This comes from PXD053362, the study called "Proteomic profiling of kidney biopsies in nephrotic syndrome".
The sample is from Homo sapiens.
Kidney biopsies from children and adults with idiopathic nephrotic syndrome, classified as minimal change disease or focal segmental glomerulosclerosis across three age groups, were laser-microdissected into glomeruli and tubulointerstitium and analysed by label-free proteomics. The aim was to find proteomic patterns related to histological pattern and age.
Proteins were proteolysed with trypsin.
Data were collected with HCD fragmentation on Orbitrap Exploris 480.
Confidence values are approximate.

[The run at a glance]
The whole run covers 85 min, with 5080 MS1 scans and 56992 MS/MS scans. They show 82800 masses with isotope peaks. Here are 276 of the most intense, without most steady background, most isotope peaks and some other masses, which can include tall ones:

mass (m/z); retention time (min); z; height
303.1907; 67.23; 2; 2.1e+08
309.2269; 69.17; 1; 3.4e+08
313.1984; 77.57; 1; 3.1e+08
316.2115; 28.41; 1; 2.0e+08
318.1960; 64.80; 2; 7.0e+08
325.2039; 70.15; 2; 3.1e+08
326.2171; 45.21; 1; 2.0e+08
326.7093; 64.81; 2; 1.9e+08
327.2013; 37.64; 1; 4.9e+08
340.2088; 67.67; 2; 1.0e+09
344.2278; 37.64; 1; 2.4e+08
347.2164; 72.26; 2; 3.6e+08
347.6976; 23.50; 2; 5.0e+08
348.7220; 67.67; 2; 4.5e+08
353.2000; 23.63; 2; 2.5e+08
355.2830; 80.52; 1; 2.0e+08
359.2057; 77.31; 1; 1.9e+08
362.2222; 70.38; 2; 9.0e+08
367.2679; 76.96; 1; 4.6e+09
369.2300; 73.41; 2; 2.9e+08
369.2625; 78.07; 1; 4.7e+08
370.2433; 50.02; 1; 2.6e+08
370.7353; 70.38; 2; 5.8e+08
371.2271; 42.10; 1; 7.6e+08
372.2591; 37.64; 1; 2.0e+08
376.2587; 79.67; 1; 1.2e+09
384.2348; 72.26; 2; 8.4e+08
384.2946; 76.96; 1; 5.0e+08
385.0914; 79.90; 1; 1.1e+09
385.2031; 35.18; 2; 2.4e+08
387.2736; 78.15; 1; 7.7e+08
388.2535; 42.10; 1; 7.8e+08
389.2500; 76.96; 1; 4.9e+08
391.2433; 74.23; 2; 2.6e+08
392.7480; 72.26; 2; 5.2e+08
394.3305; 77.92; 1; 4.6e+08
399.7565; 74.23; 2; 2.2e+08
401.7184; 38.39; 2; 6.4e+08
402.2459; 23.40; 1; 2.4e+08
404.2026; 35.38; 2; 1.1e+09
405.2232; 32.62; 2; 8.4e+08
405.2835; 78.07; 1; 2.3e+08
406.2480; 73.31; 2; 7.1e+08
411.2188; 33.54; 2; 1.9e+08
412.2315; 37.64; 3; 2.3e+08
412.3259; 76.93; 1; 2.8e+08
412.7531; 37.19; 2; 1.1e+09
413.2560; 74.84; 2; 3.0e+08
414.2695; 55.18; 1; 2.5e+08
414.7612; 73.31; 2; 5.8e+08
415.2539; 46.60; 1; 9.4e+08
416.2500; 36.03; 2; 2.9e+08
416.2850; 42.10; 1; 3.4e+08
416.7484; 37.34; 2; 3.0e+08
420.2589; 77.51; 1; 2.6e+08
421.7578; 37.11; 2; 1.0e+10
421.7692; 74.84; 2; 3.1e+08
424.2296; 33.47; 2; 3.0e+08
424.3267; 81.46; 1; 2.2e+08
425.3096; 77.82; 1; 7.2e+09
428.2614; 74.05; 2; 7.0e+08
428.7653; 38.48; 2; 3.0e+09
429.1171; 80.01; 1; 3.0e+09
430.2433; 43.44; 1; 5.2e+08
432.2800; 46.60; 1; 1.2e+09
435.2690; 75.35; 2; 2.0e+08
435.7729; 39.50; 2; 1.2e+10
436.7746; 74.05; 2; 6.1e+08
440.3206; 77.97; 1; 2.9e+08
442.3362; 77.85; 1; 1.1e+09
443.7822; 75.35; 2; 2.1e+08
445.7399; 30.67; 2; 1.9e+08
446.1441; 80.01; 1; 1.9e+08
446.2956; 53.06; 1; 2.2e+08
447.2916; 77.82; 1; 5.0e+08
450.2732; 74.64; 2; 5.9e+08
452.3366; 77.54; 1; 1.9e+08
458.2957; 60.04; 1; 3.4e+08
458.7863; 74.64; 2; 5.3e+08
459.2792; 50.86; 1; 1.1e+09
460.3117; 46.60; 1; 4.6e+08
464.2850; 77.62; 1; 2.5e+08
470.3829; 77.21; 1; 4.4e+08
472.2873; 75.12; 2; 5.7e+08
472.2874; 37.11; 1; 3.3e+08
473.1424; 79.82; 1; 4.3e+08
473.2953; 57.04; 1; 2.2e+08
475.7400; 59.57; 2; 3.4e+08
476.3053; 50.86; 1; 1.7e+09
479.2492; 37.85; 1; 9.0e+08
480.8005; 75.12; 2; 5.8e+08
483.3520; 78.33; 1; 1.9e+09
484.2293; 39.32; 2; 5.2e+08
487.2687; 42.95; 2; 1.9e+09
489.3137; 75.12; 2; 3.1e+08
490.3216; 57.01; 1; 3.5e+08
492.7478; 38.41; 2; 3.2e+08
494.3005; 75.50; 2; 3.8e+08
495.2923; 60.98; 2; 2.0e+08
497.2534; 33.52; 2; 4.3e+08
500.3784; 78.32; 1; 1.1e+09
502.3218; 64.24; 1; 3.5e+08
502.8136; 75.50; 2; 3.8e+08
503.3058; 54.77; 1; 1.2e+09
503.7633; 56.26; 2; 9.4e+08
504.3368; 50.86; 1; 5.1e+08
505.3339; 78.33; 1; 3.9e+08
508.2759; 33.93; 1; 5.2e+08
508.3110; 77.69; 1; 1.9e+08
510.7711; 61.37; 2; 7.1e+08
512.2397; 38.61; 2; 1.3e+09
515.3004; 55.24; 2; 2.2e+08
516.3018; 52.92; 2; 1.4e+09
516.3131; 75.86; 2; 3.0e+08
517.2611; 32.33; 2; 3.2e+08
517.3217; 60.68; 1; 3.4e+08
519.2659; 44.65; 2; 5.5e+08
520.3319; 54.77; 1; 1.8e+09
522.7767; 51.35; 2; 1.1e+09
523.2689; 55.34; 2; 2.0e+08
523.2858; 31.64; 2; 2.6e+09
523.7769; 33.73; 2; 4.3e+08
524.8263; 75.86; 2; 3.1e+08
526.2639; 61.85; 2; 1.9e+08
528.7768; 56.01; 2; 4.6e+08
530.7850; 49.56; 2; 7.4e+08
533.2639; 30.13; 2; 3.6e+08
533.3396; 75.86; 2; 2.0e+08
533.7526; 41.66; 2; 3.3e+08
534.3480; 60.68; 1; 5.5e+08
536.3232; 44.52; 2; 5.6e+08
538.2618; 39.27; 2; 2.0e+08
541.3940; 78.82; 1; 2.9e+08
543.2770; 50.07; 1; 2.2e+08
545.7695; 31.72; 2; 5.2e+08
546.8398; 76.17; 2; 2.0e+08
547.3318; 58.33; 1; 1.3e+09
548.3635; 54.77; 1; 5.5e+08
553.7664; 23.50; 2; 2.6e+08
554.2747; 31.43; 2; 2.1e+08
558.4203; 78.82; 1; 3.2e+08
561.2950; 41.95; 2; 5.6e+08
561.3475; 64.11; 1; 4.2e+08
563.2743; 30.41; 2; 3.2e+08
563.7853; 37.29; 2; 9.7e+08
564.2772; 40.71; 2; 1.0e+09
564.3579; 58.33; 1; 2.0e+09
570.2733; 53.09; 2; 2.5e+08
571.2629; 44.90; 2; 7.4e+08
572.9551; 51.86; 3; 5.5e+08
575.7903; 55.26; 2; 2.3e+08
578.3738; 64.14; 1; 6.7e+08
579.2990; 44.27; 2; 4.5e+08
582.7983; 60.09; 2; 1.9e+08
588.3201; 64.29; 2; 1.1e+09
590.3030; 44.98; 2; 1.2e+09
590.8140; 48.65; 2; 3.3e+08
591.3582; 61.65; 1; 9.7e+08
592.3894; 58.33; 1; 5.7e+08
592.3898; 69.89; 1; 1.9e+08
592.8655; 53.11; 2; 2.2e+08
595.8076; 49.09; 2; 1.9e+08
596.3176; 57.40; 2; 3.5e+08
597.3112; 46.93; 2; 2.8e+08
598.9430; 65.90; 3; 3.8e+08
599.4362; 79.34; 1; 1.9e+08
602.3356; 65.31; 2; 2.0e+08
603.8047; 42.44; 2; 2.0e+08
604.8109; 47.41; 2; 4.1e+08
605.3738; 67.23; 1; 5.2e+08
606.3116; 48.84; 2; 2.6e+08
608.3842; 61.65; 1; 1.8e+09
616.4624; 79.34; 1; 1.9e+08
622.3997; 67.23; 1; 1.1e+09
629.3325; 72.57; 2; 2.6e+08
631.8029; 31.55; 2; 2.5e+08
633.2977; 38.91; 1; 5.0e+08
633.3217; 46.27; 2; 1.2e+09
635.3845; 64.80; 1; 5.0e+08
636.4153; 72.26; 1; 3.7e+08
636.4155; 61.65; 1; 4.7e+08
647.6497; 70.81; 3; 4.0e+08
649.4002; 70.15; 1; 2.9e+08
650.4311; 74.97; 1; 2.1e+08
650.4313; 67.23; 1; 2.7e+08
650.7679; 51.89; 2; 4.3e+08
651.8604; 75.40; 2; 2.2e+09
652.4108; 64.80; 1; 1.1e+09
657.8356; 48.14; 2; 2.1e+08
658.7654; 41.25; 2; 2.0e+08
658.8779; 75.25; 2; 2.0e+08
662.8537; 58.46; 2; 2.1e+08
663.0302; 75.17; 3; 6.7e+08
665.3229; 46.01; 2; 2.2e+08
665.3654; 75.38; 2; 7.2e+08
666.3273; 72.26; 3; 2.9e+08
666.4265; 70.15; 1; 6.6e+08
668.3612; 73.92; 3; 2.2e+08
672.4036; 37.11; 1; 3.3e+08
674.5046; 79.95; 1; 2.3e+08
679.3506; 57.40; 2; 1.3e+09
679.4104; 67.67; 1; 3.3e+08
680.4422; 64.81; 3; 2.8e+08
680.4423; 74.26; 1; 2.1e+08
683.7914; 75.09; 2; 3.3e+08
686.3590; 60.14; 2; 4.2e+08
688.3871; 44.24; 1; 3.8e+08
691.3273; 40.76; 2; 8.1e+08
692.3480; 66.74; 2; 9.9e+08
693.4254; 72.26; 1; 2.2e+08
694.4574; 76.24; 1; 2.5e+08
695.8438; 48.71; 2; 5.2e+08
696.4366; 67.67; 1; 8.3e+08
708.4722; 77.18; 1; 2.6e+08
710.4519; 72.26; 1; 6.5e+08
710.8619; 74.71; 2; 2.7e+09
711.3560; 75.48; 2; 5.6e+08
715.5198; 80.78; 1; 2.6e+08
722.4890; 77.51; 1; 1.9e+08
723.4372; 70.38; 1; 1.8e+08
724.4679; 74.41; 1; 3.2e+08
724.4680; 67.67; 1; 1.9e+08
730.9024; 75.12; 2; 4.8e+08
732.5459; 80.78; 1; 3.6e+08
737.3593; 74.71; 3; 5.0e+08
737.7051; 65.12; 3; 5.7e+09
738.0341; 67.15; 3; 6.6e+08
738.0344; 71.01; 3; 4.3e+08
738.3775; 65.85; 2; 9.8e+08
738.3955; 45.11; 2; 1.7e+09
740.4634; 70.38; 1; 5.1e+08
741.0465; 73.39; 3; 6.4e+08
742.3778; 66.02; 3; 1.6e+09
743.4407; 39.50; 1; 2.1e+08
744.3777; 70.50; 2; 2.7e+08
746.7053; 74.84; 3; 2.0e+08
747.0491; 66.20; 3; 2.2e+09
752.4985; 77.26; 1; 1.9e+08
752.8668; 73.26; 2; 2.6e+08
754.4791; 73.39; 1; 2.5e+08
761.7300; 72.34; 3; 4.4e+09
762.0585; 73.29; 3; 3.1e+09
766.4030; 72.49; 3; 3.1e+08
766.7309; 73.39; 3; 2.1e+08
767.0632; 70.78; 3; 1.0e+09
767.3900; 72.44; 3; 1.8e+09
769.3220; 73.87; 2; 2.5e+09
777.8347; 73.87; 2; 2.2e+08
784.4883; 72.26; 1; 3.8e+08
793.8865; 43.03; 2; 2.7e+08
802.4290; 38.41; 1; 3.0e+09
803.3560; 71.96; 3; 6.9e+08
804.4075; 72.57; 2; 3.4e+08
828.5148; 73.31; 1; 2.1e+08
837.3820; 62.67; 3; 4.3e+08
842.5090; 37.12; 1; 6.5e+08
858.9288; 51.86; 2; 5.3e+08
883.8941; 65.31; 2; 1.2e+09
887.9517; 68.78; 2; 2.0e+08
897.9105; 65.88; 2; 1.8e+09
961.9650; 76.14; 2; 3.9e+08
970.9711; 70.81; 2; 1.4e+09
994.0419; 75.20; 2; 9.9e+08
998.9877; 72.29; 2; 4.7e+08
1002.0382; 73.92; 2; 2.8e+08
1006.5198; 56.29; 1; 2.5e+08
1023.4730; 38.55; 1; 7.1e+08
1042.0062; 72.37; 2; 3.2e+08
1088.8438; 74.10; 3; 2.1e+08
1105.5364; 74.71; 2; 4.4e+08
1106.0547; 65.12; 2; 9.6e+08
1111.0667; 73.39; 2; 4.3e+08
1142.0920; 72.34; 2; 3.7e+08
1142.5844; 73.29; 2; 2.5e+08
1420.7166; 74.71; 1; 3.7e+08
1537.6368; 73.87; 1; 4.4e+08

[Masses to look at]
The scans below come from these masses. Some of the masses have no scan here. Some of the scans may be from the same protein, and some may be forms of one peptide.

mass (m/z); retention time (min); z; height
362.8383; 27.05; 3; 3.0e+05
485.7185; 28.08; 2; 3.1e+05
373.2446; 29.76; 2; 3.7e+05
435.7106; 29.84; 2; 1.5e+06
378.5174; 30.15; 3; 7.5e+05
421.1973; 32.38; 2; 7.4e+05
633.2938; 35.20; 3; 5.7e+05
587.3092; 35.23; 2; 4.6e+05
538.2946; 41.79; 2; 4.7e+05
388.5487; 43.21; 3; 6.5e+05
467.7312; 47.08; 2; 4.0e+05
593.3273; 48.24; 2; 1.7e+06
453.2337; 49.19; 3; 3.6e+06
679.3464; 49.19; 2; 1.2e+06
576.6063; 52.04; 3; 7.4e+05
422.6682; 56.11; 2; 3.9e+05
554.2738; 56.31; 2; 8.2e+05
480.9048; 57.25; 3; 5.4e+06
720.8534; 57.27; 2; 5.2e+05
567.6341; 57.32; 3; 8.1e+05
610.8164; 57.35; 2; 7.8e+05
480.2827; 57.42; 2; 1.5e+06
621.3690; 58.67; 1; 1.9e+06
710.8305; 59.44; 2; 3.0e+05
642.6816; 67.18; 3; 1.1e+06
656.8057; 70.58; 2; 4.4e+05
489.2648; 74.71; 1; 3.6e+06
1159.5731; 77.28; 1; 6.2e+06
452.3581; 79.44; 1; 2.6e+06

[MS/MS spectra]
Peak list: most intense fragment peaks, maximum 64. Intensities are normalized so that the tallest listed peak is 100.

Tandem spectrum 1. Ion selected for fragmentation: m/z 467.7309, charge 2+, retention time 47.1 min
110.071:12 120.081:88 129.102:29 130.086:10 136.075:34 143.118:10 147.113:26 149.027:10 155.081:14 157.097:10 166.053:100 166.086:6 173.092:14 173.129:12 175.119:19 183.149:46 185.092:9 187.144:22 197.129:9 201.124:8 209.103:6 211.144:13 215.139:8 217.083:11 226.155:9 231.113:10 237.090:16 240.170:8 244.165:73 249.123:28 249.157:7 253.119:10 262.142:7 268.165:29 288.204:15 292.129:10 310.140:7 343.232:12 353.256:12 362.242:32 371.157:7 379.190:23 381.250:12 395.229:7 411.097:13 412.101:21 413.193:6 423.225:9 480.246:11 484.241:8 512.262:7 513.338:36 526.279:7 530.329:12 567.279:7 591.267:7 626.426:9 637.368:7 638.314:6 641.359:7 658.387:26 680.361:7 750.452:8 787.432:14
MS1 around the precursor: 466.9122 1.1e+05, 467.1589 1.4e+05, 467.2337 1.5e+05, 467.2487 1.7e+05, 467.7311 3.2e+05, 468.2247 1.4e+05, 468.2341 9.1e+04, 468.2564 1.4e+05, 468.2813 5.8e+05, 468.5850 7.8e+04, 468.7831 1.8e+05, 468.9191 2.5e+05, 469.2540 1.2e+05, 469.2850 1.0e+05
Putative peptide: LPGISETAM(+15.99) (secure)
From: Succinate dehydrogenase [ubiquinone] flavoprotein subunit, mitochondrial (SDHA, P31040)
Peaks accounted for: {"166.05": "y1", "173.09": "y2-64", "183.15": "a2", "211.14": "b2", "237.09": "y2", "240.17": "a3", "268.17": "b3", "353.26": "a4", "381.25": "b4", "484.24": "internal PGISE", "680.36": "b7-18"}

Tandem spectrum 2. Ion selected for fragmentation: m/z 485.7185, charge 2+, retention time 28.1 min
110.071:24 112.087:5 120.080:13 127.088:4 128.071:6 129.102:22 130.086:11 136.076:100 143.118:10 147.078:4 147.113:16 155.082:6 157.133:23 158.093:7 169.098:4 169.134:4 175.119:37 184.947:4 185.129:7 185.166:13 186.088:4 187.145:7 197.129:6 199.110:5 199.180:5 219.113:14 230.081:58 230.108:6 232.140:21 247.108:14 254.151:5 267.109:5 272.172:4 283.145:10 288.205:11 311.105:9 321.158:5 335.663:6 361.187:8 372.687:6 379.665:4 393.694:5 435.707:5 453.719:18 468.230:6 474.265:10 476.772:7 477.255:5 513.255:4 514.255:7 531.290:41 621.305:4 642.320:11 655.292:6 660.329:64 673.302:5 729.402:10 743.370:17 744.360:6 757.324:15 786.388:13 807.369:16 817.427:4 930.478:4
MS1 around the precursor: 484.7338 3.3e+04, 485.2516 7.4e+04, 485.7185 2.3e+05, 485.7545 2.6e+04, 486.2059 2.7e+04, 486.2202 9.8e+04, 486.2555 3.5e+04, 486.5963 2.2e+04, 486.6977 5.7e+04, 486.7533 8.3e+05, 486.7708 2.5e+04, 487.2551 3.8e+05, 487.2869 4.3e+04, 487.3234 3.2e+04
Putative peptide: YM(+15.99)EGIEGR (secure)
From: Aromatic-L-amino-acid decarboxylase (DDC, P20711)
Peaks accounted for: {"112.09": "immonium R-17", "136.08": "immonium Y", "158.09": "y1-17", "175.12": "y1", "232.14": "y2", "247.11": "b2-64", "311.11": "b2", "361.19": "y3", "453.72": "precursor-64^2+", "474.27": "y4", "514.26": "y5-17", "531.29": "y5", "642.32": "y6-18", "660.33": "y6", "743.37": "y7-64", "807.37": "y7"}

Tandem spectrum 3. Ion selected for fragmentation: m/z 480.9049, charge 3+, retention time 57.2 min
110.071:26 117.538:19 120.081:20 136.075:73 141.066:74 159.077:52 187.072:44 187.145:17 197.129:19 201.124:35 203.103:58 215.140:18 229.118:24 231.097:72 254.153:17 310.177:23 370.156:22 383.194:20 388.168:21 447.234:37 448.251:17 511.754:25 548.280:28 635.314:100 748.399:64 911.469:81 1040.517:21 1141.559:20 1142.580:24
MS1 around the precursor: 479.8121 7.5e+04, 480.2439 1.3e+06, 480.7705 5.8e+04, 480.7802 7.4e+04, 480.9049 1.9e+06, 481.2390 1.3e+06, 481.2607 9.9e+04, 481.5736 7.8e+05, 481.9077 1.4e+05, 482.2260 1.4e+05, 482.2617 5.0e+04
Putative peptide: ADLTEYLSTHYK (secure)
From: Cytochrome b-c1 complex subunit 1, mitochondrial (UQCRC1, P31930)
Peaks accounted for: {"110.07": "immonium H", "136.08": "immonium Y", "159.08": "a2", "187.07": "b2", "187.15": "internal LT-28", "197.13": "internal LT-18", "201.12": "internal LS", "203.10": "internal TE-28", "215.14": "internal LT", "229.12": "internal DL", "231.10": "internal TE", "310.18": "y2", "383.19": "b4-18", "447.23": "y3", "511.75": "y8-18^2+", "548.28": "y4", "635.31": "y5", "748.40": "y6", "911.47": "y7", "1040.52": "y8", "1141.56": "y9"}

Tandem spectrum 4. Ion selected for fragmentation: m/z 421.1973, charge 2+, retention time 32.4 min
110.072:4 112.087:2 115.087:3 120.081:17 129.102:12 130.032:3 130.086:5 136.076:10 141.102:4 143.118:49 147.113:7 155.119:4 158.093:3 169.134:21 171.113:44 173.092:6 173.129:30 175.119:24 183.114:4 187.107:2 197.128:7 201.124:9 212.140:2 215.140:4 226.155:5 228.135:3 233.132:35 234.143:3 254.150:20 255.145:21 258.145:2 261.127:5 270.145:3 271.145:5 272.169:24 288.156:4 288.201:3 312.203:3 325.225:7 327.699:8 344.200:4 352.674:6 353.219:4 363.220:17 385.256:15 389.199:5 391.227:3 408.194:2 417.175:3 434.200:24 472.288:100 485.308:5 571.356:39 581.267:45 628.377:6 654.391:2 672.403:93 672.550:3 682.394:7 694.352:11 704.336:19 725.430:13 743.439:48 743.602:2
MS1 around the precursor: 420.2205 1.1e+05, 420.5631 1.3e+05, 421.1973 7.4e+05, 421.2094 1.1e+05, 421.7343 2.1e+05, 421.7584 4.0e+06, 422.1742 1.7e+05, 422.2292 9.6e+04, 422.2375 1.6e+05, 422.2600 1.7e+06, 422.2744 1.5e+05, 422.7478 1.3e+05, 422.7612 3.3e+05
Putative peptide: M(+15.99)LFGSDR (probable)
From: Glutathione S-transferase kappa 1 (GSTK1, Q9Y2Q3)
Peaks accounted for: {"112.09": "immonium R-17", "120.08": "immonium F", "158.09": "y1-17", "175.12": "y1", "197.13": "b2-64", "233.13": "a2", "261.13": "b2", "344.20": "b3-64", "389.20": "precursor-64^2+", "408.19": "b3", "417.18": "y4-17", "434.20": "y4", "581.27": "y5", "694.35": "y6"}

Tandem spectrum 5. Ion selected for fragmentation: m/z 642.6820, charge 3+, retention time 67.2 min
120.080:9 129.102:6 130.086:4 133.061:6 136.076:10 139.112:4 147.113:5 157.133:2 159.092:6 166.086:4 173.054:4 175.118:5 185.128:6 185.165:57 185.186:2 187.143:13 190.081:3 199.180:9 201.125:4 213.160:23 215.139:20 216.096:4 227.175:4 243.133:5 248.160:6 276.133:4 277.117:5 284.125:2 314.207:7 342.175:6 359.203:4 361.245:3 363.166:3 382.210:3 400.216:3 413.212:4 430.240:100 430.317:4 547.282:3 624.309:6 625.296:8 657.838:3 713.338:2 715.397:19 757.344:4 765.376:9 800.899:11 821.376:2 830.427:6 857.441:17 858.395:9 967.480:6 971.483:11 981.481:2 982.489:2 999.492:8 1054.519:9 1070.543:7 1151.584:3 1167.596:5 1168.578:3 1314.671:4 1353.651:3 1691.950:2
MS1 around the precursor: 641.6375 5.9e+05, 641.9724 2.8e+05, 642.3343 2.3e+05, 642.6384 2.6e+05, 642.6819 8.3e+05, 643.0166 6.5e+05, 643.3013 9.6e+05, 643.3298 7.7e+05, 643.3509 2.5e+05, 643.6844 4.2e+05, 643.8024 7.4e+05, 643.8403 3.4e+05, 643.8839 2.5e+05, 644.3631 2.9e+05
Putative peptide: VILASQFLSHDPEQLTK (secure)
From: Acyl-coenzyme A synthetase ACSM2B, mitochondrial (ACSM2B, Q68CK6)
Peaks accounted for: {"120.08": "immonium F", "129.10": "y1-18", "130.09": "y1-17", "147.11": "y1", "185.17": "a2", "213.16": "b2", "248.16": "y2", "361.25": "y3", "363.17": "internal SQF", "400.22": "internal LASQ", "657.84": "y11^2+", "715.40": "y6", "765.38": "y13^2+", "800.90": "y14^2+", "830.43": "y7", "857.44": "y15^2+", "967.48": "y8", "1054.52": "y9", "1167.60": "y10", "1314.67": "y11"}

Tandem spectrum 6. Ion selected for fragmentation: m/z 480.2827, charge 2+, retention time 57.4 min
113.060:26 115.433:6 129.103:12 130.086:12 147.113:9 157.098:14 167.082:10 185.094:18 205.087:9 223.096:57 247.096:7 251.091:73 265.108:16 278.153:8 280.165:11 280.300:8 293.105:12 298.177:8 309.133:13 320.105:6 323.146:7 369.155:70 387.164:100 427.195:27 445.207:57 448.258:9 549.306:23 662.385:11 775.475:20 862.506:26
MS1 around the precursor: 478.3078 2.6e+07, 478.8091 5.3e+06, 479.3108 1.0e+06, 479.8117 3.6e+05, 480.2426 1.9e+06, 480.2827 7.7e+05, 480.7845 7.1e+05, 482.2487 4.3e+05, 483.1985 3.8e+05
Putative peptide: PSLITGIMK (secure)
From: Glutathione S-transferase kappa 1 (GSTK1, Q9Y2Q3)
Peaks accounted for: {"129.10": "y1-18", "130.09": "y1-17", "147.11": "y1", "157.10": "a2", "167.08": "b2-18", "185.09": "b2", "278.15": "y2", "280.17": "b3-18", "298.18": "b3", "448.26": "y4", "549.31": "y5", "662.39": "y6", "775.48": "y7", "862.51": "y8"}

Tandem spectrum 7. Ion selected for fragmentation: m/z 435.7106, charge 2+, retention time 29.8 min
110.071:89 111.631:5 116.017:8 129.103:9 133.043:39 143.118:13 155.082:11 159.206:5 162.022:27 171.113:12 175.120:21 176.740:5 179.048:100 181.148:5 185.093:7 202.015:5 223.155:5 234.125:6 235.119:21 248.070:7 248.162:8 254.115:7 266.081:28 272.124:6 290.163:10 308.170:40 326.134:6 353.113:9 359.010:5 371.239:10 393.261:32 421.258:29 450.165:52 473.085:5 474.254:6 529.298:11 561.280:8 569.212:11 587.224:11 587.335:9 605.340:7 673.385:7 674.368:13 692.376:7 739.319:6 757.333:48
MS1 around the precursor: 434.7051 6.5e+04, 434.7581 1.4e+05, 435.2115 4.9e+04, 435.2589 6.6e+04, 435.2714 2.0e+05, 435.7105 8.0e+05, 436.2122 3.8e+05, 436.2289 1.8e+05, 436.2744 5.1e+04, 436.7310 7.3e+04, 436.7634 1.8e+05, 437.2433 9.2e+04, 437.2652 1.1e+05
Putative peptide: LGVHPTSC(+57.02) (probable)
From: L-lactate dehydrogenase C chain (LDHC, P07864)
Peaks accounted for: {"110.07": "immonium H", "133.04": "immonium C(cam)", "143.12": "a2", "171.11": "b2", "179.05": "y1", "235.12": "internal HP", "248.07": "y2-18", "266.08": "y2", "587.34": "b6-18", "605.34": "b6", "674.37": "b7-18", "692.38": "b7", "739.32": "y7-18", "757.33": "y7"}

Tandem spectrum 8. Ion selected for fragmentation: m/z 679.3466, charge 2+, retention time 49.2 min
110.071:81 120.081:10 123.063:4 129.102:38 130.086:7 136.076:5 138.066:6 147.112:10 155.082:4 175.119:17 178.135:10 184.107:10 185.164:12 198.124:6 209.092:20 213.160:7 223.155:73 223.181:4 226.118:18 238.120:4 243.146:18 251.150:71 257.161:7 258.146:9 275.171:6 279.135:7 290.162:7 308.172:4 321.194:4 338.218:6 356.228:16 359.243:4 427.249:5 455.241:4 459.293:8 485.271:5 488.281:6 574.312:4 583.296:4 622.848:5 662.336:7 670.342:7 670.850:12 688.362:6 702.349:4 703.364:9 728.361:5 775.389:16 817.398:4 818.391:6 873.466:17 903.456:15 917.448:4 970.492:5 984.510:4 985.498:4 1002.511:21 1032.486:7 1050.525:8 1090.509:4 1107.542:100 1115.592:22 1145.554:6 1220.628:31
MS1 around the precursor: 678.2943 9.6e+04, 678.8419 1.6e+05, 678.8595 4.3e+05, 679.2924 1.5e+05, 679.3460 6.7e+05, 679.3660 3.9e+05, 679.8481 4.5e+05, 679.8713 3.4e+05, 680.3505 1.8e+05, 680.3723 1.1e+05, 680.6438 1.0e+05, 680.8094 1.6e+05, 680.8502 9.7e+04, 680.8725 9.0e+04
Putative peptide: HLGFQSAEEALR (secure)
From: Ketohexokinase (KHK, P50053)
Peaks accounted for: {"110.07": "immonium H", "120.08": "immonium F", "175.12": "y1", "223.16": "a2", "251.15": "b2", "290.16": "b3-18", "308.17": "b3", "359.24": "y3", "427.25": "a4", "455.24": "b4", "488.28": "y4", "583.30": "b5", "688.36": "y6", "775.39": "y7", "903.46": "y8", "1050.53": "y9", "1090.51": "y10-17", "1107.54": "y10", "1220.63": "y11"}
Probably mixed in: NKLEGLEDALQK, 2+, precursor 679.37. Ions: y1 147.11, b2 243.15, y2 275.17, b3 356.23, y4 459.29, b4 485.27, y6 703.36, y8 873.47, y9 1002.51, y10 1115.59

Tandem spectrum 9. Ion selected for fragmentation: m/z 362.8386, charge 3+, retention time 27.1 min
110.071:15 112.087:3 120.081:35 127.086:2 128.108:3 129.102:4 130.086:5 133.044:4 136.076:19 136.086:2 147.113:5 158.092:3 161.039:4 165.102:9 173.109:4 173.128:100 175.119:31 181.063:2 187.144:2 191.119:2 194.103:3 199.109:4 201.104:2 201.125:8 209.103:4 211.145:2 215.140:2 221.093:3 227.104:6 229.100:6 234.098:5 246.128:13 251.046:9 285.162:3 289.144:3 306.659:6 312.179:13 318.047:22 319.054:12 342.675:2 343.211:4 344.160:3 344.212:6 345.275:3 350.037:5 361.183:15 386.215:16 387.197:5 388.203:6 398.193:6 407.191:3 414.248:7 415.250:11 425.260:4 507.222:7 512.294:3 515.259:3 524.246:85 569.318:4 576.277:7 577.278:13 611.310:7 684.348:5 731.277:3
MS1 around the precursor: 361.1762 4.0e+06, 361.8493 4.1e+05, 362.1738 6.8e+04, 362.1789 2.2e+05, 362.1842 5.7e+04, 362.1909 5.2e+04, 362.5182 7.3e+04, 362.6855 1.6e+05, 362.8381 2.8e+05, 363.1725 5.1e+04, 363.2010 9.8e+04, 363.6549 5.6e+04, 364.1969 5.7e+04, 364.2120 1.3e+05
Putative peptide: C(+57.02)IEDGSIHR (secure)
From: Succinate dehydrogenase [ubiquinone] flavoprotein subunit, mitochondrial (SDHA, P31040)
Peaks accounted for: {"110.07": "immonium H", "112.09": "immonium R-17", "133.04": "a1", "158.09": "y1-17", "175.12": "y1", "246.13": "a2", "285.16": "y5^2+", "312.18": "y2", "342.68": "y6^2+", "398.19": "y7-18^2+", "407.19": "y7^2+", "425.26": "y3", "512.29": "y4", "569.32": "y5", "684.35": "y6"}

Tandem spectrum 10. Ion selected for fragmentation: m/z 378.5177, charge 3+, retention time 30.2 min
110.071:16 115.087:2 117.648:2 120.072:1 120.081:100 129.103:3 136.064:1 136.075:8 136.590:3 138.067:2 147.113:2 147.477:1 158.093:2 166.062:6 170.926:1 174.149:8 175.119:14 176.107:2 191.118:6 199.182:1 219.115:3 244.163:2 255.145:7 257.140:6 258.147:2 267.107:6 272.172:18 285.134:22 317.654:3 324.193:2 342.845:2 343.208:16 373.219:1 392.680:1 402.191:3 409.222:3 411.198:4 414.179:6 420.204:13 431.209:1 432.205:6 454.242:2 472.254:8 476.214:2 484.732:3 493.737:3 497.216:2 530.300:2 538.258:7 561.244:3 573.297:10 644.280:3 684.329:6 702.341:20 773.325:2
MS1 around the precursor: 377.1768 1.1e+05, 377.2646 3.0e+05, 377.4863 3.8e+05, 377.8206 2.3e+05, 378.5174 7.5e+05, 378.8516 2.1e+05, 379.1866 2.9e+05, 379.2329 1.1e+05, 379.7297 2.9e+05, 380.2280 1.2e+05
Putative peptide: FFHETEAPR (secure)
From: NADH dehydrogenase [ubiquinone] 1 alpha subcomplex subunit 6 (NDUFA6, P56556)
Peaks accounted for: {"110.07": "immonium H", "120.08": "immonium F", "136.59": "y2^2+", "158.09": "y1-17", "175.12": "y1", "255.15": "y2-17", "257.14": "internal FH-28", "267.11": "internal HE", "272.17": "y2", "285.13": "internal FH", "343.21": "y3", "411.20": "y7-18^2+", "414.18": "internal FHE", "420.20": "y7^2+", "432.21": "b3", "454.24": "y4-18", "472.25": "y4", "484.73": "y8-18^2+", "493.74": "y8^2+", "561.24": "b4", "573.30": "y5", "644.28": "b5-18", "684.33": "y6-18", "702.34": "y6", "773.33": "b6-18"}

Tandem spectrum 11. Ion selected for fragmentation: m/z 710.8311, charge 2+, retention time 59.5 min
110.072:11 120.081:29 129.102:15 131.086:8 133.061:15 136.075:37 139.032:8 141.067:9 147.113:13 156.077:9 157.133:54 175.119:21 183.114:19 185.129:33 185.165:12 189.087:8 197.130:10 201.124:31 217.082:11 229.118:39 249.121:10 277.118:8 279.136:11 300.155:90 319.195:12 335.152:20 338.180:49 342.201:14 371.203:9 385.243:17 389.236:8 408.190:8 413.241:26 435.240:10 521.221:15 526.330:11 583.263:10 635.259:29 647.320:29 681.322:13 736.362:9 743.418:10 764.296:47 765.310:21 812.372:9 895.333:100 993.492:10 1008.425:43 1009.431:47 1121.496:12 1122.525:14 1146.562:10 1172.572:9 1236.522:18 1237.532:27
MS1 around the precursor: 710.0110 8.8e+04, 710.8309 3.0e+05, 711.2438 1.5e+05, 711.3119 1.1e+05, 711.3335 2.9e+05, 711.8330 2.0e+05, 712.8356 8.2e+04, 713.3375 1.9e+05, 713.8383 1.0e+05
Putative peptide: ALDLLMENGEC(+57.02)R (secure)
From: Succinate dehydrogenase [ubiquinone] flavoprotein subunit, mitochondrial (SDHA, P31040)
Peaks accounted for: {"157.13": "a2", "175.12": "y1", "185.13": "b2", "201.12": "internal LD-28", "229.12": "internal LD", "300.16": "b3", "335.15": "y2", "342.20": "internal LDL", "385.24": "a4", "413.24": "b4", "521.22": "y4", "526.33": "b5", "635.26": "y5", "764.30": "y6", "895.33": "y7", "1008.43": "y8", "1009.43": "y8 iso1", "1121.50": "y9", "1236.52": "y10", "1237.53": "y10 iso1"}

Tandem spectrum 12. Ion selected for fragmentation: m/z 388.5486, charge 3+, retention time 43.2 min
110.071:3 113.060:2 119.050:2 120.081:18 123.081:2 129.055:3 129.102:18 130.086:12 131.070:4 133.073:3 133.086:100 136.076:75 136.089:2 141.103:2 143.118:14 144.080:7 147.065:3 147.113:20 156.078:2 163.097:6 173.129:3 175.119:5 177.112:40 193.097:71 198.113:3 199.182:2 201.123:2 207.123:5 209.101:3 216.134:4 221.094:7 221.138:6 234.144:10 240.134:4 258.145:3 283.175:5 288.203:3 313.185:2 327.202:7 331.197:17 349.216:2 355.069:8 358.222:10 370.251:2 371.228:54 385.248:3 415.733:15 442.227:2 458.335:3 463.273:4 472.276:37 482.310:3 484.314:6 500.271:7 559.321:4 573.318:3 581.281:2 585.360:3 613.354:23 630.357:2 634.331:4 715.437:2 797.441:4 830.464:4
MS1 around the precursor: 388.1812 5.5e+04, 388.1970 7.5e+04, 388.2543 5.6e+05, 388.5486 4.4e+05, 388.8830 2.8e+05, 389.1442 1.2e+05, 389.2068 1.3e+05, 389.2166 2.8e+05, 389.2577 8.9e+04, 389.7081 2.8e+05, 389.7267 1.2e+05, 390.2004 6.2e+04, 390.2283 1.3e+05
Putative peptide: GYLDK(+14.02)LEPSK (probable)
From: ATP synthase F(1) complex subunit alpha, mitochondrial (ATP5F1A, P25705)
Peaks accounted for: {"129.10": "y1-18", "130.09": "y1-17", "136.08": "immonium Y", "147.11": "y1", "193.10": "a2", "216.13": "y2-18", "221.09": "b2", "234.14": "y2", "258.15": "internal DK(+14.02)", "313.19": "y3-18", "331.20": "y3", "349.22": "y6-18^2+", "358.22": "y6^2+", "371.23": "internal LDK(+14.02)", "415.73": "y7^2+", "442.23": "y4-18", "463.27": "y8-18^2+", "472.28": "y8^2+", "484.31": "internal LDK(+14.02)L", "500.27": "internal DK(+14.02)LE", "573.32": "y5", "715.44": "y6", "830.46": "y7"}

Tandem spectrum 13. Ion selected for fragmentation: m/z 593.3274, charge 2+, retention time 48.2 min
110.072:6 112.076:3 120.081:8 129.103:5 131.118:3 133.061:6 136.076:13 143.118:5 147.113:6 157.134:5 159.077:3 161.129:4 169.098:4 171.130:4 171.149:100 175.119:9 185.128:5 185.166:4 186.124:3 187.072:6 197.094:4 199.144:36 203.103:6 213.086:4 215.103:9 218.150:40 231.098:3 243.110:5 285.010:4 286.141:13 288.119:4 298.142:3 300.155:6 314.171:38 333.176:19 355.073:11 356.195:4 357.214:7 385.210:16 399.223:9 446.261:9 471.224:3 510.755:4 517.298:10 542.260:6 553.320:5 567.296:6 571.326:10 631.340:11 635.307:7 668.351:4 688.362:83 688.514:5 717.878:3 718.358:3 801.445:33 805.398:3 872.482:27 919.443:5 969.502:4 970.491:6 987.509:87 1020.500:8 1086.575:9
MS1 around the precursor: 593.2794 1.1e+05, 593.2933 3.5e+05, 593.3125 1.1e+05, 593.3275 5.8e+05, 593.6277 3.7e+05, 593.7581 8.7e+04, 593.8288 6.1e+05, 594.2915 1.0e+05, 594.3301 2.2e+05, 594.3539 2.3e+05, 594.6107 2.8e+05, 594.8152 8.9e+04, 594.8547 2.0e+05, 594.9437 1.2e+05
Putative peptide: no confident match

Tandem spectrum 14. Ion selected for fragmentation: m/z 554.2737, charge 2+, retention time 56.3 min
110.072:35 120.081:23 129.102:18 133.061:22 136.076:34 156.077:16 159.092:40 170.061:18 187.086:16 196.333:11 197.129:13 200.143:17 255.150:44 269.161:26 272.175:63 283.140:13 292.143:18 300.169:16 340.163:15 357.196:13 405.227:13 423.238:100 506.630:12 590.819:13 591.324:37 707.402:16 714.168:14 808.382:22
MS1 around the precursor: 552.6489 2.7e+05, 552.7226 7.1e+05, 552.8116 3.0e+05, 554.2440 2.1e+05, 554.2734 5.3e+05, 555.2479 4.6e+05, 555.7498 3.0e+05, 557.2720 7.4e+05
Putative peptide: WLGC(+57.02)PAPGHL (secure)
From: Vitronectin (VTN, P04004)
Peaks accounted for: {"110.07": "immonium H", "159.09": "immonium W", "269.16": "y2", "272.18": "a2", "292.14": "internal PGH", "300.17": "b2", "357.20": "b3", "405.23": "y4-18", "423.24": "y4", "591.32": "y6", "808.38": "y8"}

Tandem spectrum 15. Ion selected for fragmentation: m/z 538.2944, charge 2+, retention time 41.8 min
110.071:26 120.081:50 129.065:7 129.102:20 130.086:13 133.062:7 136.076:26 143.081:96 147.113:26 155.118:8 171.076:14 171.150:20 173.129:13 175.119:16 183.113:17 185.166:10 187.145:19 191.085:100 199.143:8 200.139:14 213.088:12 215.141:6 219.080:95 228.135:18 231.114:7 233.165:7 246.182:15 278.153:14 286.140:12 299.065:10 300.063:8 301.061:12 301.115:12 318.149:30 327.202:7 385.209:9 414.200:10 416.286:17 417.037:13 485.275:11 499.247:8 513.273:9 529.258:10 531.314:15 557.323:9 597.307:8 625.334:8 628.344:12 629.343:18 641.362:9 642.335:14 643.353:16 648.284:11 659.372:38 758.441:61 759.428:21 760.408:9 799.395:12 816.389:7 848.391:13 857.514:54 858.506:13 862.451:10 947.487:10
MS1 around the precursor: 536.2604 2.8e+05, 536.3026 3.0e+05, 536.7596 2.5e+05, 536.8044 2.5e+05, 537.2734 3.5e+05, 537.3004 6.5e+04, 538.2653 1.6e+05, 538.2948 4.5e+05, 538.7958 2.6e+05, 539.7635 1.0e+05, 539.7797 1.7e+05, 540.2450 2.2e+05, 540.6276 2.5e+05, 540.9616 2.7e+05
Putative peptide: SMVVQDGIVK (secure)
From: Peroxiredoxin-5, mitochondrial (PRDX5, P30044)
Peaks accounted for: {"129.10": "y1-18", "130.09": "y1-17", "147.11": "y1", "191.09": "a2", "219.08": "b2", "246.18": "y2", "286.14": "internal DGI", "301.12": "internal QDG", "318.15": "b3", "327.20": "internal VVQ", "385.21": "internal DGIV", "414.20": "internal QDGI", "416.29": "y4", "531.31": "y5", "641.36": "y6-18", "659.37": "y6", "758.44": "y7", "857.51": "y8"}

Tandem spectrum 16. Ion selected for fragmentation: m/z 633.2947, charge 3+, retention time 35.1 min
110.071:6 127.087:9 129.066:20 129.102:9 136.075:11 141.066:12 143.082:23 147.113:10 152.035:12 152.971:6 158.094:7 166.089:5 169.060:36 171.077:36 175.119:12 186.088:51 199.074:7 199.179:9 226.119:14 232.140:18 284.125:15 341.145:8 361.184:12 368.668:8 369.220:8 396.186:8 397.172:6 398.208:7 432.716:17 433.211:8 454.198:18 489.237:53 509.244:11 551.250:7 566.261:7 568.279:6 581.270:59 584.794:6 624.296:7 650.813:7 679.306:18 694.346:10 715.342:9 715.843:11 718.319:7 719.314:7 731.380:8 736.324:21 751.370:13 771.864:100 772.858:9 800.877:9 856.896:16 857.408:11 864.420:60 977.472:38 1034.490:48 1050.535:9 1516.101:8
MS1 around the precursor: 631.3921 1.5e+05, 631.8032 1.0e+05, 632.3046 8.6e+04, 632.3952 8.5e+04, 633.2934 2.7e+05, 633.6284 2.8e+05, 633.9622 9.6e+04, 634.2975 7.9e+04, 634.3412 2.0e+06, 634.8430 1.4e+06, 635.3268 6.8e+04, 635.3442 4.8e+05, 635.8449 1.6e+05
Putative peptide: GQP(+15.99)GP(+15.99)P(+15.99)GPQGP(+15.99)P(+15.99)GIGYEGR (uncertain); or GQP(+15.99)GPP(+15.99)GP(+15.99)QGP(+15.99)P(+15.99)GIGYEGR (outside chance); or GQP(+15.99)GP(+15.99)PGP(+15.99)QGP(+15.99)P(+15.99)GIGYEGR (outside chance)
From: Collagen alpha-1(XVIII) chain (COL18A1, P39060), if the peptide is right
Peaks accounted for (best match): {"136.08": "immonium Y", "143.08": "internal P(+15.99)G-28", "158.09": "a2", "169.06": "b2-17", "171.08": "internal P(+15.99)G", "175.12": "y1", "186.09": "b2", "226.12": "internal PQ", "232.14": "y2", "284.13": "internal P(+15.99)GP(+15.99)", "341.15": "internal GP(+15.99)P(+15.99)G", "361.18": "y3", "396.19": "internal P(+15.99)GPQ", "397.17": "internal P(+15.99)GP(+15.99)P(+15.99)", "432.72": "y8^2+", "489.24": "y9^2+", "509.24": "y10-17^2+", "551.25": "internal P(+15.99)GP(+15.99)P(+15.99)GP", "566.26": "internal P(+15.99)P(+15.99)GPQG", "581.27": "y5", "694.35": "y6", "715.34": "y14^2+", "715.84": "y14^2+ iso1", "718.32": "b8-18", "736.32": "b8", "751.37": "y7", "771.86": "y15^2+", "856.90": "y17^2+", "864.42": "y8", "977.47": "y9", "1034.49": "y10"}

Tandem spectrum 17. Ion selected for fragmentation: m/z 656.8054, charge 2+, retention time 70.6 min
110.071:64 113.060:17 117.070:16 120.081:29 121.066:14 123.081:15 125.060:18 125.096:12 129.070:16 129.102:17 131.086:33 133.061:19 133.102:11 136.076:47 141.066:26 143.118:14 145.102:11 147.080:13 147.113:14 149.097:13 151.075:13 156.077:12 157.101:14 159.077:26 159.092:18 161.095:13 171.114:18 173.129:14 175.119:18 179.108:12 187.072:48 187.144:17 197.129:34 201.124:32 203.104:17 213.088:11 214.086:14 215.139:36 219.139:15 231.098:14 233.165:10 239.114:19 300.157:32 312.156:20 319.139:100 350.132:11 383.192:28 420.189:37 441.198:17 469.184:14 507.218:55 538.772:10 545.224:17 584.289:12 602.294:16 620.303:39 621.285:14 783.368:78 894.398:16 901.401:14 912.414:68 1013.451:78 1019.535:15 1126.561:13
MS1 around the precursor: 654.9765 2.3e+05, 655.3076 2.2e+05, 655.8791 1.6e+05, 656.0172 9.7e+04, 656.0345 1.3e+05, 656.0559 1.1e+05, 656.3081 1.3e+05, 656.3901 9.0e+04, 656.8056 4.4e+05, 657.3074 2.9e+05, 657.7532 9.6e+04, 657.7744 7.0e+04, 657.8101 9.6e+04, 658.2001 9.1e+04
Compared with scan 3, the neutral mass is about 128.10 Da lighter. The peaks in common include that scan's b2. Shifted by that mass: scan 3's y3 to 319.14 (y2 here), y4 to 420.19 (y3 here), y5 to 507.22 (y4 here), y6 to 620.30 (y5 here), y7 to 783.37 (y6 here).
Putative peptide: ADLTEYLSTHY (secure)
From: Cytochrome b-c1 complex subunit 1, mitochondrial (UQCRC1, P31930)
Peaks accounted for: {"110.07": "immonium H", "136.08": "immonium Y", "159.08": "a2", "173.13": "internal LS-28", "187.07": "b2", "187.14": "internal LT-28", "197.13": "internal LT-18", "201.12": "internal LS", "203.10": "internal TE-28", "213.09": "internal TE-18", "215.14": "internal LT", "231.10": "internal TE", "239.11": "internal TH", "300.16": "b3", "319.14": "y2", "383.19": "b4-18", "420.19": "y3", "507.22": "y4", "602.29": "y5-18", "620.30": "y5", "621.29": "y10^2+", "783.37": "y6", "894.40": "y7-18", "912.41": "y7", "1013.45": "y8", "1126.56": "y9"}

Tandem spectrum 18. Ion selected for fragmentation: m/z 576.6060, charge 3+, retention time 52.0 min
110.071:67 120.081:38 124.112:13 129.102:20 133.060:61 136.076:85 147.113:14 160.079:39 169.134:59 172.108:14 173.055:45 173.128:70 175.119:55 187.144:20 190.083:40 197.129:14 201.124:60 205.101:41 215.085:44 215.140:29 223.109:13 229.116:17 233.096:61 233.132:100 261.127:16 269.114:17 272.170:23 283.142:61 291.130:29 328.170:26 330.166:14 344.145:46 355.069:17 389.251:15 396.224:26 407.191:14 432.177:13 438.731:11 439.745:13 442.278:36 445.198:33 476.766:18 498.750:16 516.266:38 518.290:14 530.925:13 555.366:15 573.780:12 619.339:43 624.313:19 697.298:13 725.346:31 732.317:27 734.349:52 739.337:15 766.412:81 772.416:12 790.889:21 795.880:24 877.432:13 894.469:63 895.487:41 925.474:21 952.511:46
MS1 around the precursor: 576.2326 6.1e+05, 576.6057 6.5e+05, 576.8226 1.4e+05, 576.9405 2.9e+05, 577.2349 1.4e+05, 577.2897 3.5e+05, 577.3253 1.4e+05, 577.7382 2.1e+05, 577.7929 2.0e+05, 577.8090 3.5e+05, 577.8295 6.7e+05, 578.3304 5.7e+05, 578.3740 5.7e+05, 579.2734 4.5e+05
Putative peptide: M(+15.99)LGYTDHQFTELTR (secure)
From: Citrate synthase, mitochondrial (CS, O75390)
Peaks accounted for: {"110.07": "immonium H", "120.08": "immonium F", "136.08": "immonium Y", "175.12": "y1", "197.13": "b2-64", "233.13": "a2", "261.13": "b2", "389.25": "y3", "438.73": "y7-18^2+", "516.27": "y8^2+", "518.29": "y4", "573.78": "y9^2+", "619.34": "y5", "624.31": "y10^2+", "725.35": "y12-18^2+", "734.35": "y12^2+", "766.41": "y6", "790.89": "y13^2+", "877.43": "y7-17", "894.47": "y7"}

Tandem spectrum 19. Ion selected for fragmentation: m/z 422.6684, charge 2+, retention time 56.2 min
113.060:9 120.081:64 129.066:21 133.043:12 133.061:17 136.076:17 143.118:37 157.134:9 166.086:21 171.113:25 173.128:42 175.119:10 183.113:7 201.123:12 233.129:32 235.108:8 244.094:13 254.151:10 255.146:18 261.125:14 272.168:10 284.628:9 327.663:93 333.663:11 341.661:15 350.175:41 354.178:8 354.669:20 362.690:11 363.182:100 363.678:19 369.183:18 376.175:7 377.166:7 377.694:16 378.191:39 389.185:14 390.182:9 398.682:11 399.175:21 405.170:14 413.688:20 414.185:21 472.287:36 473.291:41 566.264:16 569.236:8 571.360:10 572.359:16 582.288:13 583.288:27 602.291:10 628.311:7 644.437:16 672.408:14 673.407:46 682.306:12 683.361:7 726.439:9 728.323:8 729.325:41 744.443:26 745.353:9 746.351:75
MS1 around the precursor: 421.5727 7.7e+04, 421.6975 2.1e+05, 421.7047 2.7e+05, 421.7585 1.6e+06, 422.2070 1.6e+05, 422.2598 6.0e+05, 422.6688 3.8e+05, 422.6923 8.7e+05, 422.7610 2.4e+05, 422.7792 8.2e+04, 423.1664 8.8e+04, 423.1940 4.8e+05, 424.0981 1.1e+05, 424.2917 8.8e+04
Putative peptide: no peptide assigned

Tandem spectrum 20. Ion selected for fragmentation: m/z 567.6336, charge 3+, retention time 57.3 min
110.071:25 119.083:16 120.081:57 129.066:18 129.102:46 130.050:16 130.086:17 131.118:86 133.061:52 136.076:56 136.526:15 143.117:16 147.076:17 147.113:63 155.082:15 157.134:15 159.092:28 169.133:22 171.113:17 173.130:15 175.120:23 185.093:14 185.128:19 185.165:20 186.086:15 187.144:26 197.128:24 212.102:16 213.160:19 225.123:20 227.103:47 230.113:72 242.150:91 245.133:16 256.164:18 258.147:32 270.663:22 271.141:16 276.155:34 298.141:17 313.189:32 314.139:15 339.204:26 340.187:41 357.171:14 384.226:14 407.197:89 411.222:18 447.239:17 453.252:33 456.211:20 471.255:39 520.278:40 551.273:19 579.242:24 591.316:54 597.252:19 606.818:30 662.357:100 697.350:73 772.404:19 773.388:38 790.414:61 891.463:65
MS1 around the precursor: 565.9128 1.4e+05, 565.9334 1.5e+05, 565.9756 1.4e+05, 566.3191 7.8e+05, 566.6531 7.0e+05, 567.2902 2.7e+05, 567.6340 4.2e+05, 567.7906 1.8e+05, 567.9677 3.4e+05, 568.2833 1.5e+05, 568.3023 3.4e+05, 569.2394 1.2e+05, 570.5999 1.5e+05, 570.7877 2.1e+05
Putative peptide: LQAASPELTQAAIMEK (secure)
From: Aromatic-L-amino-acid decarboxylase (DDC, P20711)
Peaks accounted for: {"129.10": "y1-18", "130.09": "y1-17", "147.11": "y1", "157.13": "internal AI-28", "185.09": "internal SP", "185.13": "internal AI", "212.10": "internal TQ-18", "225.12": "b2-17", "227.10": "internal PE", "230.11": "internal TQ", "242.15": "b2", "245.13": "internal IM", "256.16": "internal AAI", "258.15": "y2-18", "271.14": "internal QAA", "276.16": "y2", "313.19": "b3", "340.19": "internal PEL", "384.23": "b4", "407.20": "y3", "453.25": "b5-18", "471.26": "b5", "520.28": "y4", "551.27": "b6-17", "591.32": "y5", "606.82": "y11-18^2+", "662.36": "y6", "697.35": "b7", "772.40": "y7-18", "773.39": "y7-17", "790.41": "y7", "891.46": "y8"}

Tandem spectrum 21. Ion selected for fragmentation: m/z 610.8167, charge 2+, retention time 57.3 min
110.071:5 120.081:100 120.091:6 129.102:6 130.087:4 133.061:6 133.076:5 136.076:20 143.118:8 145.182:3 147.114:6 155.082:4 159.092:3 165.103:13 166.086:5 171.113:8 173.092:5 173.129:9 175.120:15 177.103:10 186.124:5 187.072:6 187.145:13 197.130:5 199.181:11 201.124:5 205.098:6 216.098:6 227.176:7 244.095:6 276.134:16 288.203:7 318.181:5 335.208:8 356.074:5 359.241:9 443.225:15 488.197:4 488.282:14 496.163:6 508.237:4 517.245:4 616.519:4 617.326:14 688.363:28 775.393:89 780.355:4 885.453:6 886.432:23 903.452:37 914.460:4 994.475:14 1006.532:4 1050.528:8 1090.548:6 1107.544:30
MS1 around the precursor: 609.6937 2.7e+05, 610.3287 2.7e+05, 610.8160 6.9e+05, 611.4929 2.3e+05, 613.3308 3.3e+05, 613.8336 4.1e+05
Relative to scan 8, this peptide measures about 137.06 Da lighter. Recurring here: scan 8's y1, y3, y4, y6, y7, y8, y9 and y10. Moved by the same mass: scan 8's b3 to 171.11 (b2 here), b4 to 318.18 (b3 here).
Putative peptide: LGFQSAEEALR (secure)
From: Ketohexokinase (KHK, P50053)
Peaks accounted for: {"120.08": "immonium F", "143.12": "a2", "171.11": "b2", "175.12": "y1", "177.10": "internal GF-28", "205.10": "internal GF", "216.10": "internal QS", "276.13": "internal FQ", "288.20": "y2", "318.18": "b3", "359.24": "y3", "443.23": "y8-18^2+", "488.28": "y4", "517.25": "y9-17^2+", "617.33": "y5", "688.36": "y6", "775.39": "y7", "885.45": "y8-18", "886.43": "y8-17", "903.45": "y8", "1050.53": "y9", "1107.54": "y10"}

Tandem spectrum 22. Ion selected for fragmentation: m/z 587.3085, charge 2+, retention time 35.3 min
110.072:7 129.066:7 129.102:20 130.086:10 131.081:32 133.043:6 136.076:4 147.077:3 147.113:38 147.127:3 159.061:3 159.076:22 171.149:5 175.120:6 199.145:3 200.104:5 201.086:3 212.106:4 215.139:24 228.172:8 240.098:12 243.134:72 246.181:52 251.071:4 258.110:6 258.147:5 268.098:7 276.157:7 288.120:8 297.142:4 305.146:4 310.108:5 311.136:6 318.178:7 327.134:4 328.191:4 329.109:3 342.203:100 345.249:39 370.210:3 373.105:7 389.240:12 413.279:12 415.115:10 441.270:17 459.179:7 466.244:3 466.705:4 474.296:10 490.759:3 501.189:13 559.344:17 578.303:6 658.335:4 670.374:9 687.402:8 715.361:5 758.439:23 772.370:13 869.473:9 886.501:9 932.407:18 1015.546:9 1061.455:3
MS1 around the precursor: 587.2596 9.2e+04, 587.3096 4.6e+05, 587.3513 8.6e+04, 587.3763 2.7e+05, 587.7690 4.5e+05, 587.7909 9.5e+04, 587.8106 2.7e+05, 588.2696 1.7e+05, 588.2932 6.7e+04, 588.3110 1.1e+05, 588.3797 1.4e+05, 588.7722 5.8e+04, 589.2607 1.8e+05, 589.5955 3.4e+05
Putative peptide: SAEQAQGLLEK (secure)
From: Glutathione S-transferase kappa 1 (GSTK1, Q9Y2Q3)
Peaks accounted for: {"129.10": "y1-18", "130.09": "y1-17", "131.08": "a2", "147.11": "y1", "159.08": "b2", "258.15": "y2-18", "276.16": "y2", "288.12": "b3", "370.21": "internal AQGL", "389.24": "y3", "559.34": "y5", "578.30": "precursor-18^2+", "670.37": "y6-17", "687.40": "y6", "758.44": "y7", "869.47": "y8-17", "886.50": "y8", "1015.55": "y9"}

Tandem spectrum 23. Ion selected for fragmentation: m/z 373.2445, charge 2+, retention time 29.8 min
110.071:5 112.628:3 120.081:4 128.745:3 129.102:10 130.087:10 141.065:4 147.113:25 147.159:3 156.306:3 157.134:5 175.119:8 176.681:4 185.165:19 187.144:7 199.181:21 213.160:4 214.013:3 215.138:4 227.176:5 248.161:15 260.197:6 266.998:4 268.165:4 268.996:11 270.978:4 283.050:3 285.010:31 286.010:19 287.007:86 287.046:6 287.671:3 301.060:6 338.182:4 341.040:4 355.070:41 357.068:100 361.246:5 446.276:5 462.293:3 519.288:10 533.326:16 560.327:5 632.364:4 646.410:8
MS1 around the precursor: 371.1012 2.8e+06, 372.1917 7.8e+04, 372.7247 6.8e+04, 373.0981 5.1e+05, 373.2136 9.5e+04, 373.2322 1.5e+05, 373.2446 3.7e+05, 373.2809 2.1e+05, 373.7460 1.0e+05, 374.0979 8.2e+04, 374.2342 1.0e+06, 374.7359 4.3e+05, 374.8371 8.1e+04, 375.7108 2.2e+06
Putative peptide: VLATITK (secure)
From: Methylcrotonoyl-CoA carboxylase beta chain, mitochondrial (MCCC2, Q9HCC0)
Peaks accounted for: {"129.10": "y1-18", "130.09": "y1-17", "147.11": "y1", "185.17": "a2", "213.16": "b2", "248.16": "y2", "361.25": "y3", "462.29": "y4", "533.33": "y5", "646.41": "y6"}

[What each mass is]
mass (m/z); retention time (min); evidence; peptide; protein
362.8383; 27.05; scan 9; C(+57.02)IEDGSIHR; SDHA
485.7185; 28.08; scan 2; YM(+15.99)EGIEGR; DDC
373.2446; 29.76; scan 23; VLATITK; MCCC2
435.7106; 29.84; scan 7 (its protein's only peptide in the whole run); LGVHPTSC(+57.02); LDHC (rests on one peptide)
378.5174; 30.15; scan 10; FFHETEAPR; NDUFA6
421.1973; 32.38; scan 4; M(+15.99)LFGSDR; GSTK1
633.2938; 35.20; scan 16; GQP(+15.99)GP(+15.99)P(+15.99)GPQGP(+15.99)P(+15.99)GIGYEGR (uncertain); COL18A1, if the peptide is right
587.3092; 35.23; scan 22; SAEQAQGLLEK; GSTK1
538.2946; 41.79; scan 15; SMVVQDGIVK; PRDX5
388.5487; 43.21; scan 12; GYLDK(+14.02)LEPSK; ATP5F1A
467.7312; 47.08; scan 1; LPGISETAM(+15.99); SDHA
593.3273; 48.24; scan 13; no label; -
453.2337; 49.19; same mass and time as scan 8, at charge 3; HLGFQSAEEALR; KHK
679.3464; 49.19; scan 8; HLGFQSAEEALR; KHK
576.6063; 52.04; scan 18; M(+15.99)LGYTDHQFTELTR; CS
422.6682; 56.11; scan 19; no label; -
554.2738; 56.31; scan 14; WLGC(+57.02)PAPGHL; VTN
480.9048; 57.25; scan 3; ADLTEYLSTHYK; UQCRC1
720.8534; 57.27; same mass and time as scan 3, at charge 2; ADLTEYLSTHYK; UQCRC1
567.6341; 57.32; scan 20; LQAASPELTQAAIMEK; DDC
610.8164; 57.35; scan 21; LGFQSAEEALR; KHK
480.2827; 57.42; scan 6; PSLITGIMK; GSTK1
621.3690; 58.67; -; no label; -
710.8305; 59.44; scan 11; ALDLLMENGEC(+57.02)R; SDHA
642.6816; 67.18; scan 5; VILASQFLSHDPEQLTK; ACSM2B
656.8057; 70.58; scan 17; ADLTEYLSTHY; UQCRC1
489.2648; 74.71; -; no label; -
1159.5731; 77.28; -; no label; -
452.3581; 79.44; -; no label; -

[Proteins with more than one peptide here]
- Scans 1, 9 and 11: 3 peptides of Succinate dehydrogenase [ubiquinone] flavoprotein subunit, mitochondrial (SDHA, P31040). These scans cover residues 221-232, 238-246 and 380-388 of its 664 residues.
- Scans 2 and 20: 2 peptides of Aromatic-L-amino-acid decarboxylase (DDC, P20711). These scans cover residues 20-27 and 167-182 of its 480 residues.
- Scans 3 and 17: 2 peptides of Cytochrome b-c1 complex subunit 1, mitochondrial (UQCRC1, P31930). These scans cover residues 214-225 of its 480 residues.
- Scans 4, 6 and 22: 3 peptides of Glutathione S-transferase kappa 1 (GSTK1, Q9Y2Q3). These scans cover residues 41-49, 148-158 and 196-202 of its 226 residues.
- Scans 8 and 21: 2 peptides of Ketohexokinase (KHK, P50053). These scans cover residues 198-209 of its 298 residues.